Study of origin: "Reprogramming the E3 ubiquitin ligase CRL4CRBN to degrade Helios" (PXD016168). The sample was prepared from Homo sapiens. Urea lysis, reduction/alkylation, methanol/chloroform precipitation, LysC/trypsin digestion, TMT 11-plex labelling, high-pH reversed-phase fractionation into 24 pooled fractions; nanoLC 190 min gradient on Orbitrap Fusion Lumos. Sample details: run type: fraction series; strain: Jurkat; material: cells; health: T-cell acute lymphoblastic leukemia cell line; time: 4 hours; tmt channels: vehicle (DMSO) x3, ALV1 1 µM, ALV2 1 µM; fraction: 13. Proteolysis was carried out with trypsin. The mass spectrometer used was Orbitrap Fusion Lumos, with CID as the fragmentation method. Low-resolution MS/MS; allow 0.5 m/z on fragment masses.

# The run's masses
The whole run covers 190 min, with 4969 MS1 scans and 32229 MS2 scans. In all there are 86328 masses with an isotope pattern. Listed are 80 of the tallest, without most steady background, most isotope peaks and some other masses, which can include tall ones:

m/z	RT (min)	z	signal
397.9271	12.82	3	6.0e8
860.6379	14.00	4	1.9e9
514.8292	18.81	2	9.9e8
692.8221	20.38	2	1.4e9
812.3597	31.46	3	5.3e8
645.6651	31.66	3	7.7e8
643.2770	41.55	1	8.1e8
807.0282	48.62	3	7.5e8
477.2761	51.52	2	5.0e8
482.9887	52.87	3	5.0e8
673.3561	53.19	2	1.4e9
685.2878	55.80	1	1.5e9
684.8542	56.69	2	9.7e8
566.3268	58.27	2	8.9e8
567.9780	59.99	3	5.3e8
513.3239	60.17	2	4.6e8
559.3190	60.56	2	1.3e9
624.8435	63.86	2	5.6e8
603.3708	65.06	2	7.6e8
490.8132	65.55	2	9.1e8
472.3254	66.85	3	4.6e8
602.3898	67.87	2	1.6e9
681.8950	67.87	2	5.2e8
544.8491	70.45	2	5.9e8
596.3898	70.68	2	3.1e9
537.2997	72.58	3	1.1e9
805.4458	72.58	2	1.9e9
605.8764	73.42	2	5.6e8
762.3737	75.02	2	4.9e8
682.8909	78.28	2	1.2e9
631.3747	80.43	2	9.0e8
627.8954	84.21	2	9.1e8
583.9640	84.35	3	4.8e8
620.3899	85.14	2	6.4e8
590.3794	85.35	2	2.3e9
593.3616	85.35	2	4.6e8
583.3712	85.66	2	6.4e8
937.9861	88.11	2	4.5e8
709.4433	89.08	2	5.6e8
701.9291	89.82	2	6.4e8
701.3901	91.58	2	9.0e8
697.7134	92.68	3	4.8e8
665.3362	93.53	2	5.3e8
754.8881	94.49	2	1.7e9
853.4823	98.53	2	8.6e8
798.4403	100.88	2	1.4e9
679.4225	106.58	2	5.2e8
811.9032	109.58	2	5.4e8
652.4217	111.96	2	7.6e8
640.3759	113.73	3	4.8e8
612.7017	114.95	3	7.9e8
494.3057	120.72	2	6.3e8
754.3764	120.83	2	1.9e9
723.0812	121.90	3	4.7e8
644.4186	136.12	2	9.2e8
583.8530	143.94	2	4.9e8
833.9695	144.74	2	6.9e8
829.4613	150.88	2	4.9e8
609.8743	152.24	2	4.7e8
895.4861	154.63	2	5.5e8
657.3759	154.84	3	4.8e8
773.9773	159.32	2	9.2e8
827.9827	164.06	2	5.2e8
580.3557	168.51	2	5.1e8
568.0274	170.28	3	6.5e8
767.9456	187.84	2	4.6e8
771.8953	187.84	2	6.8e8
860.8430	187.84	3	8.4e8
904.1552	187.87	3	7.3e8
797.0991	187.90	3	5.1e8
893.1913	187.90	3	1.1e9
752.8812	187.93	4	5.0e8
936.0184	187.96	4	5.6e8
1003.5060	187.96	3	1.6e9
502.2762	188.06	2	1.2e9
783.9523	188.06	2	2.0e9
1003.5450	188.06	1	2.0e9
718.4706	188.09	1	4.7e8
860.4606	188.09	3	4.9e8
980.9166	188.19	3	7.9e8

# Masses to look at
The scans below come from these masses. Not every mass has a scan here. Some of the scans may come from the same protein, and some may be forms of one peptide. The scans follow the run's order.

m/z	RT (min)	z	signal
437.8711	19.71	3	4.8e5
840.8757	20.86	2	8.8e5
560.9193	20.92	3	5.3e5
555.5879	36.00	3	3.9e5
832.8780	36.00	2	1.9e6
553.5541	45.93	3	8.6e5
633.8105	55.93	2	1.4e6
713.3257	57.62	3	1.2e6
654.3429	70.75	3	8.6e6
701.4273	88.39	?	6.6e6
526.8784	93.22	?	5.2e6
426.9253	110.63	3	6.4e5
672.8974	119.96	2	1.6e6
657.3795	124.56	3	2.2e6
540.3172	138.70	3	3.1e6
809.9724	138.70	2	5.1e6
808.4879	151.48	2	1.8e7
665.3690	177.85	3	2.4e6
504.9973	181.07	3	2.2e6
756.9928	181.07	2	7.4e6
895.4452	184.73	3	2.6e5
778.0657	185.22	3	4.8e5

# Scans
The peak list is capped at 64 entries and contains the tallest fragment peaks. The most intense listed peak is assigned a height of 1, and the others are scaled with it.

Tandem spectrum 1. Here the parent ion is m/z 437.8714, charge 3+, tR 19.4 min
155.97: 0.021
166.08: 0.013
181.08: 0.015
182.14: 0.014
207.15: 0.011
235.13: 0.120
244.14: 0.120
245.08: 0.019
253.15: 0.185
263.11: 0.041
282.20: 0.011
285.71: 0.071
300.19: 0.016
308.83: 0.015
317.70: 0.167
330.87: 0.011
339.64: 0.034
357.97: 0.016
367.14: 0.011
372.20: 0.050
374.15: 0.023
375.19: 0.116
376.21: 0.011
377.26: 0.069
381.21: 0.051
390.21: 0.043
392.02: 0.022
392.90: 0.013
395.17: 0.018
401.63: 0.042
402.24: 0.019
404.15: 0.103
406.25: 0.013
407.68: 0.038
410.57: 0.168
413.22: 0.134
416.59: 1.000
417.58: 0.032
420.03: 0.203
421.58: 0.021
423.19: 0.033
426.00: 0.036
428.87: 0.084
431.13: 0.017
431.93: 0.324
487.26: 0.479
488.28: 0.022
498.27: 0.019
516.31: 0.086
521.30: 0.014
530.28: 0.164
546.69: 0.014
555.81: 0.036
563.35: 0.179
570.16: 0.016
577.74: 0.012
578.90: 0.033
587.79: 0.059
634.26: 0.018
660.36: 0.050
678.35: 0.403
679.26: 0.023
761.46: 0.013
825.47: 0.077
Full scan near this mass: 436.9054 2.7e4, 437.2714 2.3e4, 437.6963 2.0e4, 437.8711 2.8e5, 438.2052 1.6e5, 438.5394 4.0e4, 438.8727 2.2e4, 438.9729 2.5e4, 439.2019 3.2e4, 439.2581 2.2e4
Peptide call: (+229.16)-FGEDM(+15.99)PHPH (prob. 99%)
Fragment assignments: 155.97 -> y1 +H, 253.15 -> y2 +P, 390.21 -> y3 +H, 487.26 -> y4 +P, 244.14 -> y4(2+), 317.70 -> y5(2+) +M(+15.99), 375.19 -> y6(2+) +D, 377.26 -> b1 +(+229.16)-F, 563.35 -> b3 +GE, 678.35 -> b4 +D, 339.64 -> b4(2+), 825.47 -> b5 +M(+15.99), 413.22 -> b5(2+), 530.28 -> b7(2+) +PH, 578.90 -> b8(2+) +P, 235.13 -> y2-H2O, 372.20 -> y3-H2O, 660.36 -> b4-H2O, 404.15 -> b5-H2O(2+), 431.93 -> prec-H2O(3+), 488.28 -> y4 isotope, 679.26 -> b4 isotope

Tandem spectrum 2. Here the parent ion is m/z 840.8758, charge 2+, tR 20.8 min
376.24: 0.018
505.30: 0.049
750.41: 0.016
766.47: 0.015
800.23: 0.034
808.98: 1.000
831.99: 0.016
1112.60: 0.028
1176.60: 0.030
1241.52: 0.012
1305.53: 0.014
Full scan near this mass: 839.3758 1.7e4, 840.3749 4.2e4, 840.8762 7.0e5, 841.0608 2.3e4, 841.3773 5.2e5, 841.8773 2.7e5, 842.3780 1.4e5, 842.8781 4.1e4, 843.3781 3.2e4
Peptide call: (+229.16)-C(+57.02)DM(+15.99)C(+57.02)SNYEK(+229.16) (prob. 90%)
Fragment assignments: 376.24 -> y1 +K(+229.16), 1305.53 -> b8

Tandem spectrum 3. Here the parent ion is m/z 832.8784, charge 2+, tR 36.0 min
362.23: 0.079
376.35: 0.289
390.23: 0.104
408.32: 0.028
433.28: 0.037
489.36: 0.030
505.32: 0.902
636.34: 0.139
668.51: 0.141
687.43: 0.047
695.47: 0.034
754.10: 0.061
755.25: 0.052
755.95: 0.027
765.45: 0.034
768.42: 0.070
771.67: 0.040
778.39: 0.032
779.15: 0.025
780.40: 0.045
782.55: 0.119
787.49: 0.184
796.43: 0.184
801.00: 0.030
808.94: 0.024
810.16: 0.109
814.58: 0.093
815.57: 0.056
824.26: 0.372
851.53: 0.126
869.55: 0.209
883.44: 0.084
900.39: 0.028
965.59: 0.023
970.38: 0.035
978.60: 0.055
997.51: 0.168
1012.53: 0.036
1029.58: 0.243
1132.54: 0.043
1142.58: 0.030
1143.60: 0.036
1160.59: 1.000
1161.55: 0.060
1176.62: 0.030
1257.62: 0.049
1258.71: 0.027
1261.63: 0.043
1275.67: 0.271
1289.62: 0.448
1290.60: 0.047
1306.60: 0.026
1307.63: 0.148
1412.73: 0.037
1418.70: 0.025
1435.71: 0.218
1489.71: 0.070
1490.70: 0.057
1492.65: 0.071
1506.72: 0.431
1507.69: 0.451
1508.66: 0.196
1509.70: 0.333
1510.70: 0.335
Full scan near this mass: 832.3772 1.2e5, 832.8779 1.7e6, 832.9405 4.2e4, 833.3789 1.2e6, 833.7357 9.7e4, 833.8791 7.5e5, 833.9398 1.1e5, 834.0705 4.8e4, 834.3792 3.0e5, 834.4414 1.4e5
Peptide call: (+229.16)-C(+57.02)DMC(+57.02)SNYEK(+229.16) (prob. 99%)
Fragment assignments: 376.35 -> y1 +K(+229.16), 668.51 -> y3 +YE, 782.55 -> y4 +N, 869.55 -> y5 +S, 1029.58 -> y6 +C(+57.02), 1160.59 -> y7 +M, 1275.67 -> y8 +D, 390.23 -> b1 +(+229.16)-C(+57.02), 636.34 -> b3 +DM, 796.43 -> b4 +C(+57.02), 883.44 -> b5 +S, 997.51 -> b6 +N, 1289.62 -> b8 +YE, 765.45 -> y4-NH3, 851.53 -> y5-H2O, 1012.53 -> y6-NH3, 1257.62 -> y8-H2O, 778.39 -> b4-H2O, 362.23 -> a1, 768.42 -> a4, 1132.54 -> a7, 1261.63 -> a8, 505.32 -> b2 or y2, 824.26 -> prec-H2O(2+), 1161.55 -> y7 isotope, 1290.60 -> b8 isotope

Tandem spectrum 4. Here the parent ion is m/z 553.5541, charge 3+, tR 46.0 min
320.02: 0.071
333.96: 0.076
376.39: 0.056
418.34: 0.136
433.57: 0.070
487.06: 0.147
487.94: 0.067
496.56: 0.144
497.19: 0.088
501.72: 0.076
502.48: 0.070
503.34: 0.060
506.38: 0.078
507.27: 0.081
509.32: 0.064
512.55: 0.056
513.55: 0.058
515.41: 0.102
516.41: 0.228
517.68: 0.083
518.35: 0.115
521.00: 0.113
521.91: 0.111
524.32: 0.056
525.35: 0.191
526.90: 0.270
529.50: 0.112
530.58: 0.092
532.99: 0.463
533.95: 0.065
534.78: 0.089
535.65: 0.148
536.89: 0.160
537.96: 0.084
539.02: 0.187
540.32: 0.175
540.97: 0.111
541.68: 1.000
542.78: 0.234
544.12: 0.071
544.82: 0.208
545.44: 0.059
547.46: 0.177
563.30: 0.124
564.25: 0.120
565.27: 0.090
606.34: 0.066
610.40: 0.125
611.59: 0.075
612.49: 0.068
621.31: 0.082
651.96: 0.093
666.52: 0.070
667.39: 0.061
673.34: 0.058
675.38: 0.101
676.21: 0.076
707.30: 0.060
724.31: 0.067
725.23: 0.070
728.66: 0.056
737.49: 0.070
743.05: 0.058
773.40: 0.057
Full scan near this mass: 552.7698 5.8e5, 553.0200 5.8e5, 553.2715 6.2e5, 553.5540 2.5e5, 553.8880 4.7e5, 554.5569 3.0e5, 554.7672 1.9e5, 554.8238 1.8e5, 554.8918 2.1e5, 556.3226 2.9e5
Peptide call: unassigned

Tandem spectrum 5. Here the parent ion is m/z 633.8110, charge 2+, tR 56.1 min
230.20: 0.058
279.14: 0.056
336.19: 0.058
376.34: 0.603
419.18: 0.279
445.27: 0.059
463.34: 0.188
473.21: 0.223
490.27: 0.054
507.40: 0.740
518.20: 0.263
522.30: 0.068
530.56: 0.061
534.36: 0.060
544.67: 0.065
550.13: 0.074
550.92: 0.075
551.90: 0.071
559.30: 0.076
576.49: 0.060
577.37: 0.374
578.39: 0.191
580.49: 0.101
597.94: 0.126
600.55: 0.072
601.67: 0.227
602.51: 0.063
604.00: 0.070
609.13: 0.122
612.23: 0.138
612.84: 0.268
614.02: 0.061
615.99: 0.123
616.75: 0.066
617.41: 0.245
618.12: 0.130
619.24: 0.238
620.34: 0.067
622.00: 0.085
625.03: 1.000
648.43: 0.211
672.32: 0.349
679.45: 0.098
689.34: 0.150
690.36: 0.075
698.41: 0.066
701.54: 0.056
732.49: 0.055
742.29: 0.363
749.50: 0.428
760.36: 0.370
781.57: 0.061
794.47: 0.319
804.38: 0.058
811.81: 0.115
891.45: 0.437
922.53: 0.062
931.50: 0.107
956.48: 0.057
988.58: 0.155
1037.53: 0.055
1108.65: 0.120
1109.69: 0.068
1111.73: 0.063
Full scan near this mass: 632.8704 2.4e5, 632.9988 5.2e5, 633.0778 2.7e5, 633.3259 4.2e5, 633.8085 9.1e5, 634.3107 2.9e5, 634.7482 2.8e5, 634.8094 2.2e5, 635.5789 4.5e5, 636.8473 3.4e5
Peptide call: unassigned

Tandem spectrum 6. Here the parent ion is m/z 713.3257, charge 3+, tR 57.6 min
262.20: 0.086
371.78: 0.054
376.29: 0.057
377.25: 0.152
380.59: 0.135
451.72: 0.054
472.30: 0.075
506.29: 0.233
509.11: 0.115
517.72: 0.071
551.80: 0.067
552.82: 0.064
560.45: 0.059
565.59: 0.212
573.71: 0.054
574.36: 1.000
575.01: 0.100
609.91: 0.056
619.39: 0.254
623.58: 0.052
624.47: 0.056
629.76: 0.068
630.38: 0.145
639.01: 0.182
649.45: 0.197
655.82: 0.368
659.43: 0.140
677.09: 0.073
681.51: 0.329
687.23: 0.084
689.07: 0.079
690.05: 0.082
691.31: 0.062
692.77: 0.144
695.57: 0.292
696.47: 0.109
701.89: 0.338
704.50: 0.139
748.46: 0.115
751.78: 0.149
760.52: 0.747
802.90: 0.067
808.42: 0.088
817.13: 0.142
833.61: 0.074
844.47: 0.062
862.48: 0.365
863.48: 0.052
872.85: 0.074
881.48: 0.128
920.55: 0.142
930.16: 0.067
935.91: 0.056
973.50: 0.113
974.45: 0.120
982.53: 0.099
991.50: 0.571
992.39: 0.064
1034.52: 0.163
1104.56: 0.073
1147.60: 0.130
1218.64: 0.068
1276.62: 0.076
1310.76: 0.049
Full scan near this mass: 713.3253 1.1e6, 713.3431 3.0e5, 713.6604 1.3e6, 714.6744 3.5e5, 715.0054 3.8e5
Peptide call: (+229.16)-NNSNTC(+57.02)NIENELEDSR (prob. 99%)
Fragment assignments: 262.20 -> y2 +SR, 377.25 -> y3 +D, 506.29 -> y4 +E, 619.39 -> y5 +L, 748.46 -> y6 +E, 862.48 -> y7 +N, 991.50 -> y8 +E, 1104.56 -> y9 +I, 1218.64 -> y10 +N, 609.91 -> y10(2+), 690.05 -> y11(2+) +C(+57.02), 659.43 -> b4, 920.55 -> b6 +TC(+57.02), 1034.52 -> b7 +N, 1147.60 -> b8 +I, 574.36 -> b8(2+), 1276.62 -> b9 +E, 639.01 -> b9(2+), 817.13 -> b12(2+) +NEL, 881.48 -> b13(2+) +E, 982.53 -> b15(2+) +DS, 844.47 -> y7-H2O, 974.45 -> y8-NH3, 565.59 -> b8-H2O(2+), 930.16 -> b14-H2O(2+), 760.52 -> b11(2+) or b5, 973.50 -> b15-H2O(2+) or y8-H2O, 863.48 -> y7 isotope, 992.39 -> y8 isotope

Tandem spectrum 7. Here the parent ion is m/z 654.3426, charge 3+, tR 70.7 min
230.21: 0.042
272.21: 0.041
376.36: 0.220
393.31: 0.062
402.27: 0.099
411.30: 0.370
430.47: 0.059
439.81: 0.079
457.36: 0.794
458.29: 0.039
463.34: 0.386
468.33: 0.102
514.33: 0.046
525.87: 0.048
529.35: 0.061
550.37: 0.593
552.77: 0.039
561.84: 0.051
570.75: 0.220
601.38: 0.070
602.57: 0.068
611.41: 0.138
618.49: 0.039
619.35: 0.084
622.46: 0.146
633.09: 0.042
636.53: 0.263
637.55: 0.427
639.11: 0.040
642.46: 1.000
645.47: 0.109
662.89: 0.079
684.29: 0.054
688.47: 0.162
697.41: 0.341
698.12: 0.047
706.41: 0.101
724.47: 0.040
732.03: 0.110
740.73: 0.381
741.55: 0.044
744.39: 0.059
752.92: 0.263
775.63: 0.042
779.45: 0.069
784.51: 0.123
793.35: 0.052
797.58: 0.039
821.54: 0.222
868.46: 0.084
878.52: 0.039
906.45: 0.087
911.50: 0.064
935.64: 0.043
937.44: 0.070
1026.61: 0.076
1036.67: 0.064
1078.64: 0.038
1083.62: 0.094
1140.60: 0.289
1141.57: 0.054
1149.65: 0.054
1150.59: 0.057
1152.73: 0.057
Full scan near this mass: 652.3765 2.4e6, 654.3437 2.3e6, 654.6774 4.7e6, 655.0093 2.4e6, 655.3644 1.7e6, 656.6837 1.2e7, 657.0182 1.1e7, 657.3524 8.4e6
Peptide call: (+229.16)-GAVPWGNDGGPSSSSK(+229.16) (prob. 99%)
Fragment assignments: 376.36 -> y1 +K(+229.16), 463.34 -> y2 +S, 550.37 -> y3 +S, 637.55 -> y4 +S, 724.47 -> y5 +S, 821.54 -> y6 +P, 411.30 -> y6(2+), 878.52 -> y7 +G, 439.81 -> y7(2+), 935.64 -> y8 +G, 468.33 -> y8(2+), 525.87 -> y9(2+) +D, 611.41 -> y11(2+) +GN, 752.92 -> y13(2+) +PW, 457.36 -> b3 +(+229.16)-GAV, 797.58 -> b6 +PWG, 911.50 -> b7 +N, 1026.61 -> b8 +D, 1083.62 -> b9 +G, 1140.60 -> b10 +G, 570.75 -> b10(2+), 662.89 -> b12(2+) +PS, 779.45 -> b6-H2O, 561.84 -> b10-H2O(2+), 697.41 -> b13-H2O(2+), 784.51 -> b15-H2O(2+), 619.35 -> b11(2+) or y4-H2O, 706.41 -> b13(2+) or y5-H2O, 458.29 -> b3 isotope, 1141.57 -> b10 isotope

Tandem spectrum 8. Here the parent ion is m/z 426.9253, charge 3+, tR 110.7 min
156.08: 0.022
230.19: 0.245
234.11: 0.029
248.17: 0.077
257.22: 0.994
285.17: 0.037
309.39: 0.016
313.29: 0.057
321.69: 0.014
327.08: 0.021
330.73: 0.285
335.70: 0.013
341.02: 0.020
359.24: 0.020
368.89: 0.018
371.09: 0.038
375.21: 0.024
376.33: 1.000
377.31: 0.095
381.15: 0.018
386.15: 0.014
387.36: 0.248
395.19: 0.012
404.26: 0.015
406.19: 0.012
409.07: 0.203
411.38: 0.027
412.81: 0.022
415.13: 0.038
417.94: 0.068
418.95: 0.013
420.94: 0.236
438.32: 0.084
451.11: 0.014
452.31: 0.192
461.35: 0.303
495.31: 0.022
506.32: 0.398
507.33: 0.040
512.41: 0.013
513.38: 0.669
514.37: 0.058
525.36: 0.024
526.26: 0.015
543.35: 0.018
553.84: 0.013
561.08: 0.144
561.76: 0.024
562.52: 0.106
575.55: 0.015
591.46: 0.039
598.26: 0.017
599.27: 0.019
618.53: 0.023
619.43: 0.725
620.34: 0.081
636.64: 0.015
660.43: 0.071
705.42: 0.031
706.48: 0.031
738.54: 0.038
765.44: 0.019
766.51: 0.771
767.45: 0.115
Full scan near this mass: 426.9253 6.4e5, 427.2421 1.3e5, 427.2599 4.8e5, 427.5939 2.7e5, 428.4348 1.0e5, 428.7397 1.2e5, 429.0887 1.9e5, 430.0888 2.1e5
Peptide call: none found

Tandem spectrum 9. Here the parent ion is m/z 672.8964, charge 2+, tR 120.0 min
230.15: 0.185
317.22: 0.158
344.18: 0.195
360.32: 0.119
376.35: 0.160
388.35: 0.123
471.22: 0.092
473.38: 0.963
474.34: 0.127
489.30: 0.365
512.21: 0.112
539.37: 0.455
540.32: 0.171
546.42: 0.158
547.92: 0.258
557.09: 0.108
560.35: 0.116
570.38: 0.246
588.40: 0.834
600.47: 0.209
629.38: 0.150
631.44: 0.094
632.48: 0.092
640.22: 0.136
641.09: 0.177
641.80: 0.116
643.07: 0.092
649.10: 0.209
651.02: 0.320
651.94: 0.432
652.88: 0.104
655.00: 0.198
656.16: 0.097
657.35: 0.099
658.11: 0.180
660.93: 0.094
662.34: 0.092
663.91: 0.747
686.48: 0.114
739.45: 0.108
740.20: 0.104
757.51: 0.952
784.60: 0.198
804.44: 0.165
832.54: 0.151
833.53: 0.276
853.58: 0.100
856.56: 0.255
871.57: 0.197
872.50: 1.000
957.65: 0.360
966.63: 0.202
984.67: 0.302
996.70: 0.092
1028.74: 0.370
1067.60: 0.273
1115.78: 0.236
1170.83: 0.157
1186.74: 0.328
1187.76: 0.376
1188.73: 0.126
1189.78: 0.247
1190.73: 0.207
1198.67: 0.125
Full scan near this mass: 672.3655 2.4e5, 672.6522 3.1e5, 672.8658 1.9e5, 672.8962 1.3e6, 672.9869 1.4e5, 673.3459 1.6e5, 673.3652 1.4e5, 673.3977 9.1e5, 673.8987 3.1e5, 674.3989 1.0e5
Peptide call: (+229.16)-SATVPVSIWR (prob. 99%)
Fragment assignments: 474.34 -> y3 +IWR, 757.51 -> y6 +PVS, 856.56 -> y7 +V, 957.65 -> y8 +T, 1028.74 -> y9 +A, 317.22 -> b1 +(+229.16)-S, 388.35 -> b2 +A, 489.30 -> b3 +T, 588.40 -> b4 +V, 784.60 -> b6 +PV, 871.57 -> b7 +S, 984.67 -> b8 +I, 1170.83 -> b9 +W, 739.45 -> y6-H2O, 570.38 -> b4-H2O, 853.58 -> b7-H2O, 966.63 -> b8-H2O, 360.32 -> a2, 560.35 -> a4, 663.91 -> prec-H2O(2+)

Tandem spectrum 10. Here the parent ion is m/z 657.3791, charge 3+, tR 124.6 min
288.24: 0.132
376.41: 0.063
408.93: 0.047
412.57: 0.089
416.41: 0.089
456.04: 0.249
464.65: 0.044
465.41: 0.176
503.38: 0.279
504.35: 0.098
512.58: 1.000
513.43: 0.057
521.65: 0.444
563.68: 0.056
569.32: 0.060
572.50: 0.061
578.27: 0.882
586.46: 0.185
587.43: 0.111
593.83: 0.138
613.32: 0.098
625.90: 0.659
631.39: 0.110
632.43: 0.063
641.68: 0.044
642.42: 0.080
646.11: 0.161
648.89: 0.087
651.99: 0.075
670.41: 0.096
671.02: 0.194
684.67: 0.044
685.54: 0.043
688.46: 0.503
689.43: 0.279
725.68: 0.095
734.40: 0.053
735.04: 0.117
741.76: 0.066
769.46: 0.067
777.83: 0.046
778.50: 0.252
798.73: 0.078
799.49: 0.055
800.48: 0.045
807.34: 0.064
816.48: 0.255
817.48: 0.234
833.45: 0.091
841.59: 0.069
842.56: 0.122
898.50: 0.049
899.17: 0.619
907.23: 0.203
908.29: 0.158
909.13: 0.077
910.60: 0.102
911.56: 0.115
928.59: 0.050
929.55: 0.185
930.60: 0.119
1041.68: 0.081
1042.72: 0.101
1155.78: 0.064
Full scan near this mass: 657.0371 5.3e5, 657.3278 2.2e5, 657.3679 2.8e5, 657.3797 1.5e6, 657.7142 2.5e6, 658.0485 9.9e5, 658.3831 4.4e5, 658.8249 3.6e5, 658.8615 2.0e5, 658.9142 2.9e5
Peptide call: (+229.16)-LTAAPSASLLQGQSQIR (prob. 99%)
Fragment assignments: 288.24 -> y2 +IR, 416.41 -> y3 +Q, 503.38 -> y4 +S, 631.39 -> y5 +Q, 688.46 -> y6 +G, 816.48 -> y7 +Q, 408.93 -> y7(2+), 929.55 -> y8 +L, 1042.72 -> y9 +L, 586.46 -> b4, 841.59 -> b7 +PSA, 928.59 -> b8 +S, 1041.68 -> b9 +L, 578.27 -> b10(2+) +L, 734.40 -> b13(2+) +QGQ, 898.50 -> b16(2+) +SQI, 613.32 -> y5-H2O, 911.56 -> y8-H2O, 910.60 -> b8-H2O, 456.04 -> b8-H2O(2+), 512.58 -> b9-H2O(2+), 725.68 -> b13-H2O(2+), 521.65 -> b9(2+) or y9(2+), 670.41 -> b12(2+) or y6-H2O, 504.35 -> y4 isotope, 689.43 -> y6 isotope, 930.60 -> y8 isotope

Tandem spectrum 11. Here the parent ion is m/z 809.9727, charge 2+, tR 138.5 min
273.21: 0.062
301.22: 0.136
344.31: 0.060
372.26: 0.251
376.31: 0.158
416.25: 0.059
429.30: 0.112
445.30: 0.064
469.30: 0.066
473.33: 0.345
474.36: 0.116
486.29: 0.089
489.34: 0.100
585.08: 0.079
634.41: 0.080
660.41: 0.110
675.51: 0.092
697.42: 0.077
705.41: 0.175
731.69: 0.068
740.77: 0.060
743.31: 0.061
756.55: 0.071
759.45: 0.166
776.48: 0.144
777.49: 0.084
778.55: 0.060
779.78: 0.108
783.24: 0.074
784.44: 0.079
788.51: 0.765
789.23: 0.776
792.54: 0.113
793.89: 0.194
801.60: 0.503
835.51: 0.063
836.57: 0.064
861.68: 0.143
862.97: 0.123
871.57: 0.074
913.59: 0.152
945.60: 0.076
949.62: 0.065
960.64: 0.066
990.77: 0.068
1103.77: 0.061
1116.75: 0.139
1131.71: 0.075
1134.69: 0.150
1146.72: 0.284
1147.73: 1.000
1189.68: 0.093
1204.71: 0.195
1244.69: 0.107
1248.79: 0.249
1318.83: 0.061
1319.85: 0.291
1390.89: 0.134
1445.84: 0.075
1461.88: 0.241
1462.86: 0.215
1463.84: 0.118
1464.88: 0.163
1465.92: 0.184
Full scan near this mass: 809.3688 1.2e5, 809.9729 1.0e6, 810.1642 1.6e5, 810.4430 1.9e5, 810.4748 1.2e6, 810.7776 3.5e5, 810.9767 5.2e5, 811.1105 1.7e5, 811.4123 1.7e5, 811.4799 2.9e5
Peptide call: (+229.16)-AATPTLTTFPTIR (prob. 99%)
Fragment assignments: 486.29 -> y4, 835.51 -> y7 +TTF, 1146.72 -> y10 +PTL, 1318.83 -> y12 +AT, 301.22 -> b1 +(+229.16)-A, 372.26 -> b2 +A, 473.33 -> b3 +T, 784.44 -> b6 +PTL, 469.30 -> y4-NH3, 273.21 -> a1, 344.31 -> a2, 445.30 -> a3, 756.55 -> a6, 474.36 -> b3 isotope

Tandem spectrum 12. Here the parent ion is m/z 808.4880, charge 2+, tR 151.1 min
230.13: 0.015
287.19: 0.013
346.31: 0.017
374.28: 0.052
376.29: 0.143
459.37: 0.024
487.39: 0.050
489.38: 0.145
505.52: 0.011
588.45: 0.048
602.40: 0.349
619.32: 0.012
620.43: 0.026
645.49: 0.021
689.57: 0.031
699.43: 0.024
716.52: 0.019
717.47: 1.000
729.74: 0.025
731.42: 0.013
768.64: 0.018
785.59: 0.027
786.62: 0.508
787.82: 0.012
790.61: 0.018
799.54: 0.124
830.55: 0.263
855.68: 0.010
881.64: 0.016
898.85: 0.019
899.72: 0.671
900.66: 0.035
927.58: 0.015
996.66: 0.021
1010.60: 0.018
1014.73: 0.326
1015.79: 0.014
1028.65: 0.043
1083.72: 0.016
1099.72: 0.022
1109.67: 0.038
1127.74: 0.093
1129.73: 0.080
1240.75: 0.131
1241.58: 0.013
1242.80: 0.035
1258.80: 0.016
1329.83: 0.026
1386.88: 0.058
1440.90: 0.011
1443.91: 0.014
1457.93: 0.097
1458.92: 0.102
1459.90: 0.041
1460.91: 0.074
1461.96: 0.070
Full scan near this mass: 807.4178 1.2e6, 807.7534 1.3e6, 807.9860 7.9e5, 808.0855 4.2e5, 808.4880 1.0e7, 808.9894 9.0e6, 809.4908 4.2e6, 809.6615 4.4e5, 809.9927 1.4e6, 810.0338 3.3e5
Peptide call: (+229.16)-GSIDDLPTVLK(+229.16) (prob. 99%)
Fragment assignments: 376.29 -> y1 +K(+229.16), 489.38 -> y2 +L, 588.45 -> y3 +V, 689.57 -> y4 +T, 786.62 -> y5 +P, 899.72 -> y6 +L, 1014.73 -> y7 +D, 1129.73 -> y8 +D, 1242.80 -> y9 +I, 1329.83 -> y10 +S, 374.28 -> b2 +(+229.16)-GS, 487.39 -> b3 +I, 602.40 -> b4 +D, 717.47 -> b5 +D, 830.55 -> b6 +L, 927.58 -> b7 +P, 1028.65 -> b8 +T, 1127.74 -> b9 +V, 1240.75 -> b10 +L, 881.64 -> y6-H2O, 996.66 -> y7-H2O, 699.43 -> b5-H2O, 1010.60 -> b8-H2O, 1109.67 -> b9-H2O, 346.31 -> a2, 459.37 -> a3, 1099.72 -> a9, 799.54 -> prec-H2O(2+), 787.82 -> y5 isotope, 900.66 -> y6 isotope, 1015.79 -> y7 isotope, 1241.58 -> b10 isotope

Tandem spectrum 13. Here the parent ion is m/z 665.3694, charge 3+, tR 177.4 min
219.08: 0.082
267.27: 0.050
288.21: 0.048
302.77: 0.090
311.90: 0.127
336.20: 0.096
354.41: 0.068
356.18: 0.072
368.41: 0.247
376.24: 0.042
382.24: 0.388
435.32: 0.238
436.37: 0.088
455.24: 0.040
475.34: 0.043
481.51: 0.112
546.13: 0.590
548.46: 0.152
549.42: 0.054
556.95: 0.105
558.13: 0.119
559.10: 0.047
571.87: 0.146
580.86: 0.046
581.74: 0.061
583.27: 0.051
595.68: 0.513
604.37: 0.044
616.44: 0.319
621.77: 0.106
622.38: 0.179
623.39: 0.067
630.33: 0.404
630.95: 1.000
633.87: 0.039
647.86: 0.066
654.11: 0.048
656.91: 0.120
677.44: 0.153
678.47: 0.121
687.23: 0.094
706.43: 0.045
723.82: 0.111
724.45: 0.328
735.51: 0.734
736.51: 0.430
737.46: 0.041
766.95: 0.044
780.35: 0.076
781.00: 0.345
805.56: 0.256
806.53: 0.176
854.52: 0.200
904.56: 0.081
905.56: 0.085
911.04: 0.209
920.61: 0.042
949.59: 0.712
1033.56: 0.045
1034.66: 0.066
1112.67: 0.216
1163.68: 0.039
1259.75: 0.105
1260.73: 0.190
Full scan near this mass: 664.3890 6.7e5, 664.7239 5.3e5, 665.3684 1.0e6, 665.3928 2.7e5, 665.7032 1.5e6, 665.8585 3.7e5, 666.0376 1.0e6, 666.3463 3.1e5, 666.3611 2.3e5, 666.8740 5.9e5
Peptide call: (+229.16)-PHSALPEEVQELFIR (prob. 99%)
Fragment assignments: 288.21 -> y2 +IR, 435.32 -> y3 +F, 548.46 -> y4 +L, 677.44 -> y5 +E, 805.56 -> y6 +Q, 904.56 -> y7 +V, 1033.56 -> y8 +E, 581.74 -> y9(2+) +E, 1259.75 -> y10 +P, 630.33 -> y10(2+), 687.23 -> y11(2+) +L, 556.95 -> y14(3+) +HSA, 622.38 -> b4, 311.90 -> b4(2+), 735.51 -> b5 +L, 368.41 -> b5(2+), 481.51 -> b7(2+) +PE, 546.13 -> b8(2+) +E, 595.68 -> b9(2+) +V, 723.82 -> b11(2+) +QE, 780.35 -> b12(2+) +L, 604.37 -> b4-H2O, 549.42 -> y4 isotope, 623.39 -> b4 isotope, 736.51 -> b5 isotope

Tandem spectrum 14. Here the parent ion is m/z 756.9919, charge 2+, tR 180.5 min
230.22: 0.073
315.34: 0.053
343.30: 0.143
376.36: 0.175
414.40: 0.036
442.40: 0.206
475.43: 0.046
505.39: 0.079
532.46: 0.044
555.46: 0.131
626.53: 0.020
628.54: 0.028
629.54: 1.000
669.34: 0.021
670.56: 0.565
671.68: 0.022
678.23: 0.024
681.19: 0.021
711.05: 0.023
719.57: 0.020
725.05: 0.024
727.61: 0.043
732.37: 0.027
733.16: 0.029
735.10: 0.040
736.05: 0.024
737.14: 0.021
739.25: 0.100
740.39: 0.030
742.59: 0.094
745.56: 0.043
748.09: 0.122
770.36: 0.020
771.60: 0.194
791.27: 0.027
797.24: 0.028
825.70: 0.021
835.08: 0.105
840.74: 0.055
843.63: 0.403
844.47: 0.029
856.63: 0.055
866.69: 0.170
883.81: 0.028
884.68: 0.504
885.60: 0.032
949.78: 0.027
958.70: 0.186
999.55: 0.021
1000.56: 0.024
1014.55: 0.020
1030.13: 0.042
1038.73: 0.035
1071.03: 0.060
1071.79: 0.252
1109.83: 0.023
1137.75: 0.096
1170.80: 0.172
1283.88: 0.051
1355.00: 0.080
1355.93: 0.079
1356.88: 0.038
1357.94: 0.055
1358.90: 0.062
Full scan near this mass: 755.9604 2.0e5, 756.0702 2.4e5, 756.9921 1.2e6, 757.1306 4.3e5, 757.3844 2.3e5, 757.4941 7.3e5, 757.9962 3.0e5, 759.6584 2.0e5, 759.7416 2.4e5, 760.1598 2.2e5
Peptide call: (+229.16)-LVLDTLPGVK(+229.16) (prob. 99%)
Fragment assignments: 376.36 -> y1 +K(+229.16), 475.43 -> y2 +V, 532.46 -> y3 +G, 629.54 -> y4 +P, 742.59 -> y5 +L, 843.63 -> y6 +T, 958.70 -> y7 +D, 1071.79 -> y8 +L, 1170.80 -> y9 +V, 343.30 -> b1 +(+229.16)-L, 442.40 -> b2 +V, 555.46 -> b3 +L, 670.56 -> b4 +D, 771.60 -> b5 +T, 884.68 -> b6 +L, 1038.73 -> b8 +PG, 1137.75 -> b9 +V, 825.70 -> y6-H2O, 866.69 -> b6-H2O, 315.34 -> a1, 414.40 -> a2, 856.63 -> a6, 1109.83 -> a9, 748.09 -> prec-H2O(2+), 671.68 -> b4 isotope, 844.47 -> y6 isotope, 885.60 -> b6 isotope

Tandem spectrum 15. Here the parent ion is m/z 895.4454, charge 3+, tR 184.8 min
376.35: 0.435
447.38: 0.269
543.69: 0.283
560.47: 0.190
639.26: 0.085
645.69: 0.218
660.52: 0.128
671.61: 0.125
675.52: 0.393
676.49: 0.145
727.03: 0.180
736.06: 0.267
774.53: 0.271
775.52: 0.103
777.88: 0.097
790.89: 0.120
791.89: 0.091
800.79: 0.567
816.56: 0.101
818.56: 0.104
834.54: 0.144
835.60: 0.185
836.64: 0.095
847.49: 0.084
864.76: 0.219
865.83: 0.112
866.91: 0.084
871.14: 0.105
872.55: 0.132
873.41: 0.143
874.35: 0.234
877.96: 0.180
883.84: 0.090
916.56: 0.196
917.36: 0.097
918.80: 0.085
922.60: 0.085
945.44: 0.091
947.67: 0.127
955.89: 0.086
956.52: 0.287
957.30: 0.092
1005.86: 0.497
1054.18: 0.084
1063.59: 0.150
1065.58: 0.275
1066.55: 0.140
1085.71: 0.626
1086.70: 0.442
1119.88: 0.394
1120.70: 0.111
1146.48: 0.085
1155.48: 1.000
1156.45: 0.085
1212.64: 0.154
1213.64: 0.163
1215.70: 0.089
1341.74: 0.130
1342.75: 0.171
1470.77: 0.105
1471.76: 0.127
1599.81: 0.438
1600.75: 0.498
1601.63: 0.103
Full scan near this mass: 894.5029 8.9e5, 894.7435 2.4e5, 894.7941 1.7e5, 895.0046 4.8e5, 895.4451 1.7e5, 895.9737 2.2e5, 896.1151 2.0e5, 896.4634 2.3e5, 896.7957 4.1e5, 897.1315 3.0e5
Peptide call: (+229.16)-NM(+15.99)IENSMFEEEPDVVDLAK(+229.16) (prob. 90%); alternatively (+229.16)-NMIENSM(+15.99)FEEEPDVVDLAK(+229.16) (prob. 10%)
Localization is not certain.
Fragment assignments for the first candidate: 376.35 -> y1 +K(+229.16), 447.38 -> y2 +A, 560.47 -> y3 +L, 675.52 -> y4 +D, 774.53 -> y5 +V, 1085.71 -> y8 +PDV, 847.49 -> b5, 1065.58 -> b7 +SM, 1212.64 -> b8 +F, 1341.74 -> b9 +E, 671.61 -> b9(2+), 1470.77 -> b10 +E, 736.06 -> b10(2+), 1599.81 -> b11 +E, 800.79 -> b11(2+), 955.89 -> b14(2+) +PDV, 1005.86 -> b15(2+) +V, 1119.88 -> b17(2+) +DL, 1155.48 -> b18(2+) +A, 916.56 -> b6-H2O, 727.03 -> b10-H2O(2+), 1054.18 -> b16-H2O(2+), 676.49 -> y4 isotope, 775.52 -> y5 isotope, 917.36 -> b6-H2O isotope, 1066.55 -> b7 isotope, 1086.70 -> y8 isotope, 1600.75 -> b11 isotope

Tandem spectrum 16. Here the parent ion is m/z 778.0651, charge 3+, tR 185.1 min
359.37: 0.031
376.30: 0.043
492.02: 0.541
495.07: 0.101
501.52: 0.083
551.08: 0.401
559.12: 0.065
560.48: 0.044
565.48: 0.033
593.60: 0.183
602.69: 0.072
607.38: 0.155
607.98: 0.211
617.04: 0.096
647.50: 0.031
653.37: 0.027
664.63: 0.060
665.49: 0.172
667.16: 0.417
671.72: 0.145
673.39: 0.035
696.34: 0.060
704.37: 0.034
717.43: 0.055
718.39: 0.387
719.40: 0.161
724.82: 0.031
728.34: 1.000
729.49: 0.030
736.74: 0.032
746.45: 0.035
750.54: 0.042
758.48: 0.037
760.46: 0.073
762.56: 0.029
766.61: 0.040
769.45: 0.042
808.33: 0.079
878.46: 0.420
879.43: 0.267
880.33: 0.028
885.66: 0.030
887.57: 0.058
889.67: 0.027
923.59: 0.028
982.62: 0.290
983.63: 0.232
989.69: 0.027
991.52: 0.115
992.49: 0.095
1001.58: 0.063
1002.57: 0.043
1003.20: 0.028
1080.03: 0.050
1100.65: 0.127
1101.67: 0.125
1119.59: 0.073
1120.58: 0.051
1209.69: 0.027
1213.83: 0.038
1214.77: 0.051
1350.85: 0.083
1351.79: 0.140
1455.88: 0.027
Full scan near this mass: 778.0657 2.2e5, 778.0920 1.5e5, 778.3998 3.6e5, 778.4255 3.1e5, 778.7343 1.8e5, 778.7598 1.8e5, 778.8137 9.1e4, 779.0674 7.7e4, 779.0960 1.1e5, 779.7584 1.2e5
Peptide call: (+229.16)-WQTLEGGVLQLC(+57.02)PDTETR (prob. 90%)
Fragment assignments: 718.39 -> y6, 878.46 -> y7 +C(+57.02), 991.52 -> y8 +L, 1119.59 -> y9 +Q, 560.48 -> y9(2+), 617.04 -> y10(2+) +L, 758.48 -> b4, 887.57 -> b5 +E, 1001.58 -> b7 +GG, 501.52 -> b7(2+), 1100.65 -> b8 +V, 551.08 -> b8(2+), 1213.83 -> b9 +L, 607.38 -> b9(2+), 671.72 -> b10(2+) +Q, 728.34 -> b11(2+) +L, 719.40 -> y6 isotope, 879.43 -> y7 isotope, 1002.57 -> b7 isotope, 1120.58 -> y9 isotope

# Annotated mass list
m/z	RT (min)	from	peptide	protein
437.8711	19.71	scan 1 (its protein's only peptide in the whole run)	(+229.16)-FGEDM(+15.99)PHPH	HDAC6 (rests on one peptide)
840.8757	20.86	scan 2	(+229.16)-C(+57.02)DM(+15.99)C(+57.02)SNYEK(+229.16)	RABEP1
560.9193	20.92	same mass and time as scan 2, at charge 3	(+229.16)-C(+57.02)DM(+15.99)C(+57.02)SNYEK(+229.16)	RABEP1
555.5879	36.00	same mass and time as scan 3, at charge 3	(+229.16)-C(+57.02)DMC(+57.02)SNYEK(+229.16)	RABEP1
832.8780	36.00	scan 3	(+229.16)-C(+57.02)DMC(+57.02)SNYEK(+229.16)	RABEP1
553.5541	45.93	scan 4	unknown	-
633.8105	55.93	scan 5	unknown	-
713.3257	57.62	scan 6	(+229.16)-NNSNTC(+57.02)NIENELEDSR	ATAD2
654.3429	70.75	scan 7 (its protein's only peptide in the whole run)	(+229.16)-GAVPWGNDGGPSSSSK(+229.16)	ASAP1 (rests on one peptide)
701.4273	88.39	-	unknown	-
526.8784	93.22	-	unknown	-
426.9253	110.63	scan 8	unknown	-
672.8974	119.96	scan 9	(+229.16)-SATVPVSIWR	TMEM67
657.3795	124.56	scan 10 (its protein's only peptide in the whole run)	(+229.16)-LTAAPSASLLQGQSQIR	MIDN (rests on one peptide)
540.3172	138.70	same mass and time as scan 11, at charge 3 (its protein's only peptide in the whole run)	(+229.16)-AATPTLTTFPTIR	CCDC71L (rests on one peptide)
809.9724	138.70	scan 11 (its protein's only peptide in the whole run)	(+229.16)-AATPTLTTFPTIR	CCDC71L (rests on one peptide)
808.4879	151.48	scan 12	(+229.16)-GSIDDLPTVLK(+229.16)	URB2
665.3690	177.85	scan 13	(+229.16)-PHSALPEEVQELFIR	ATAD2
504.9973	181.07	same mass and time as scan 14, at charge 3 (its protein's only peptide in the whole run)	(+229.16)-LVLDTLPGVK(+229.16)	RGS14 (rests on one peptide)
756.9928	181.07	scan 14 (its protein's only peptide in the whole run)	(+229.16)-LVLDTLPGVK(+229.16)	RGS14 (rests on one peptide)
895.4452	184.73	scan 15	(+229.16)-NM(+15.99)IENSMFEEEPDVVDLAK(+229.16) (site uncertain)	LNPEP
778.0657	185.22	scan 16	(+229.16)-WQTLEGGVLQLC(+57.02)PDTETR	TMEM67

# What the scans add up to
- Scans 6 and 13: 2 peptides of ATPase family AAA domain-containing protein 2 (ATAD2, Q6PL18). These scans cover residues 899-913 and 1241-1256 of its 1390 residues.
- Scans 9 and 16: 2 peptides of Meckelin (TMEM67, Q5HYA8). These scans cover residues 346-363 and 660-669 of its 995 residues.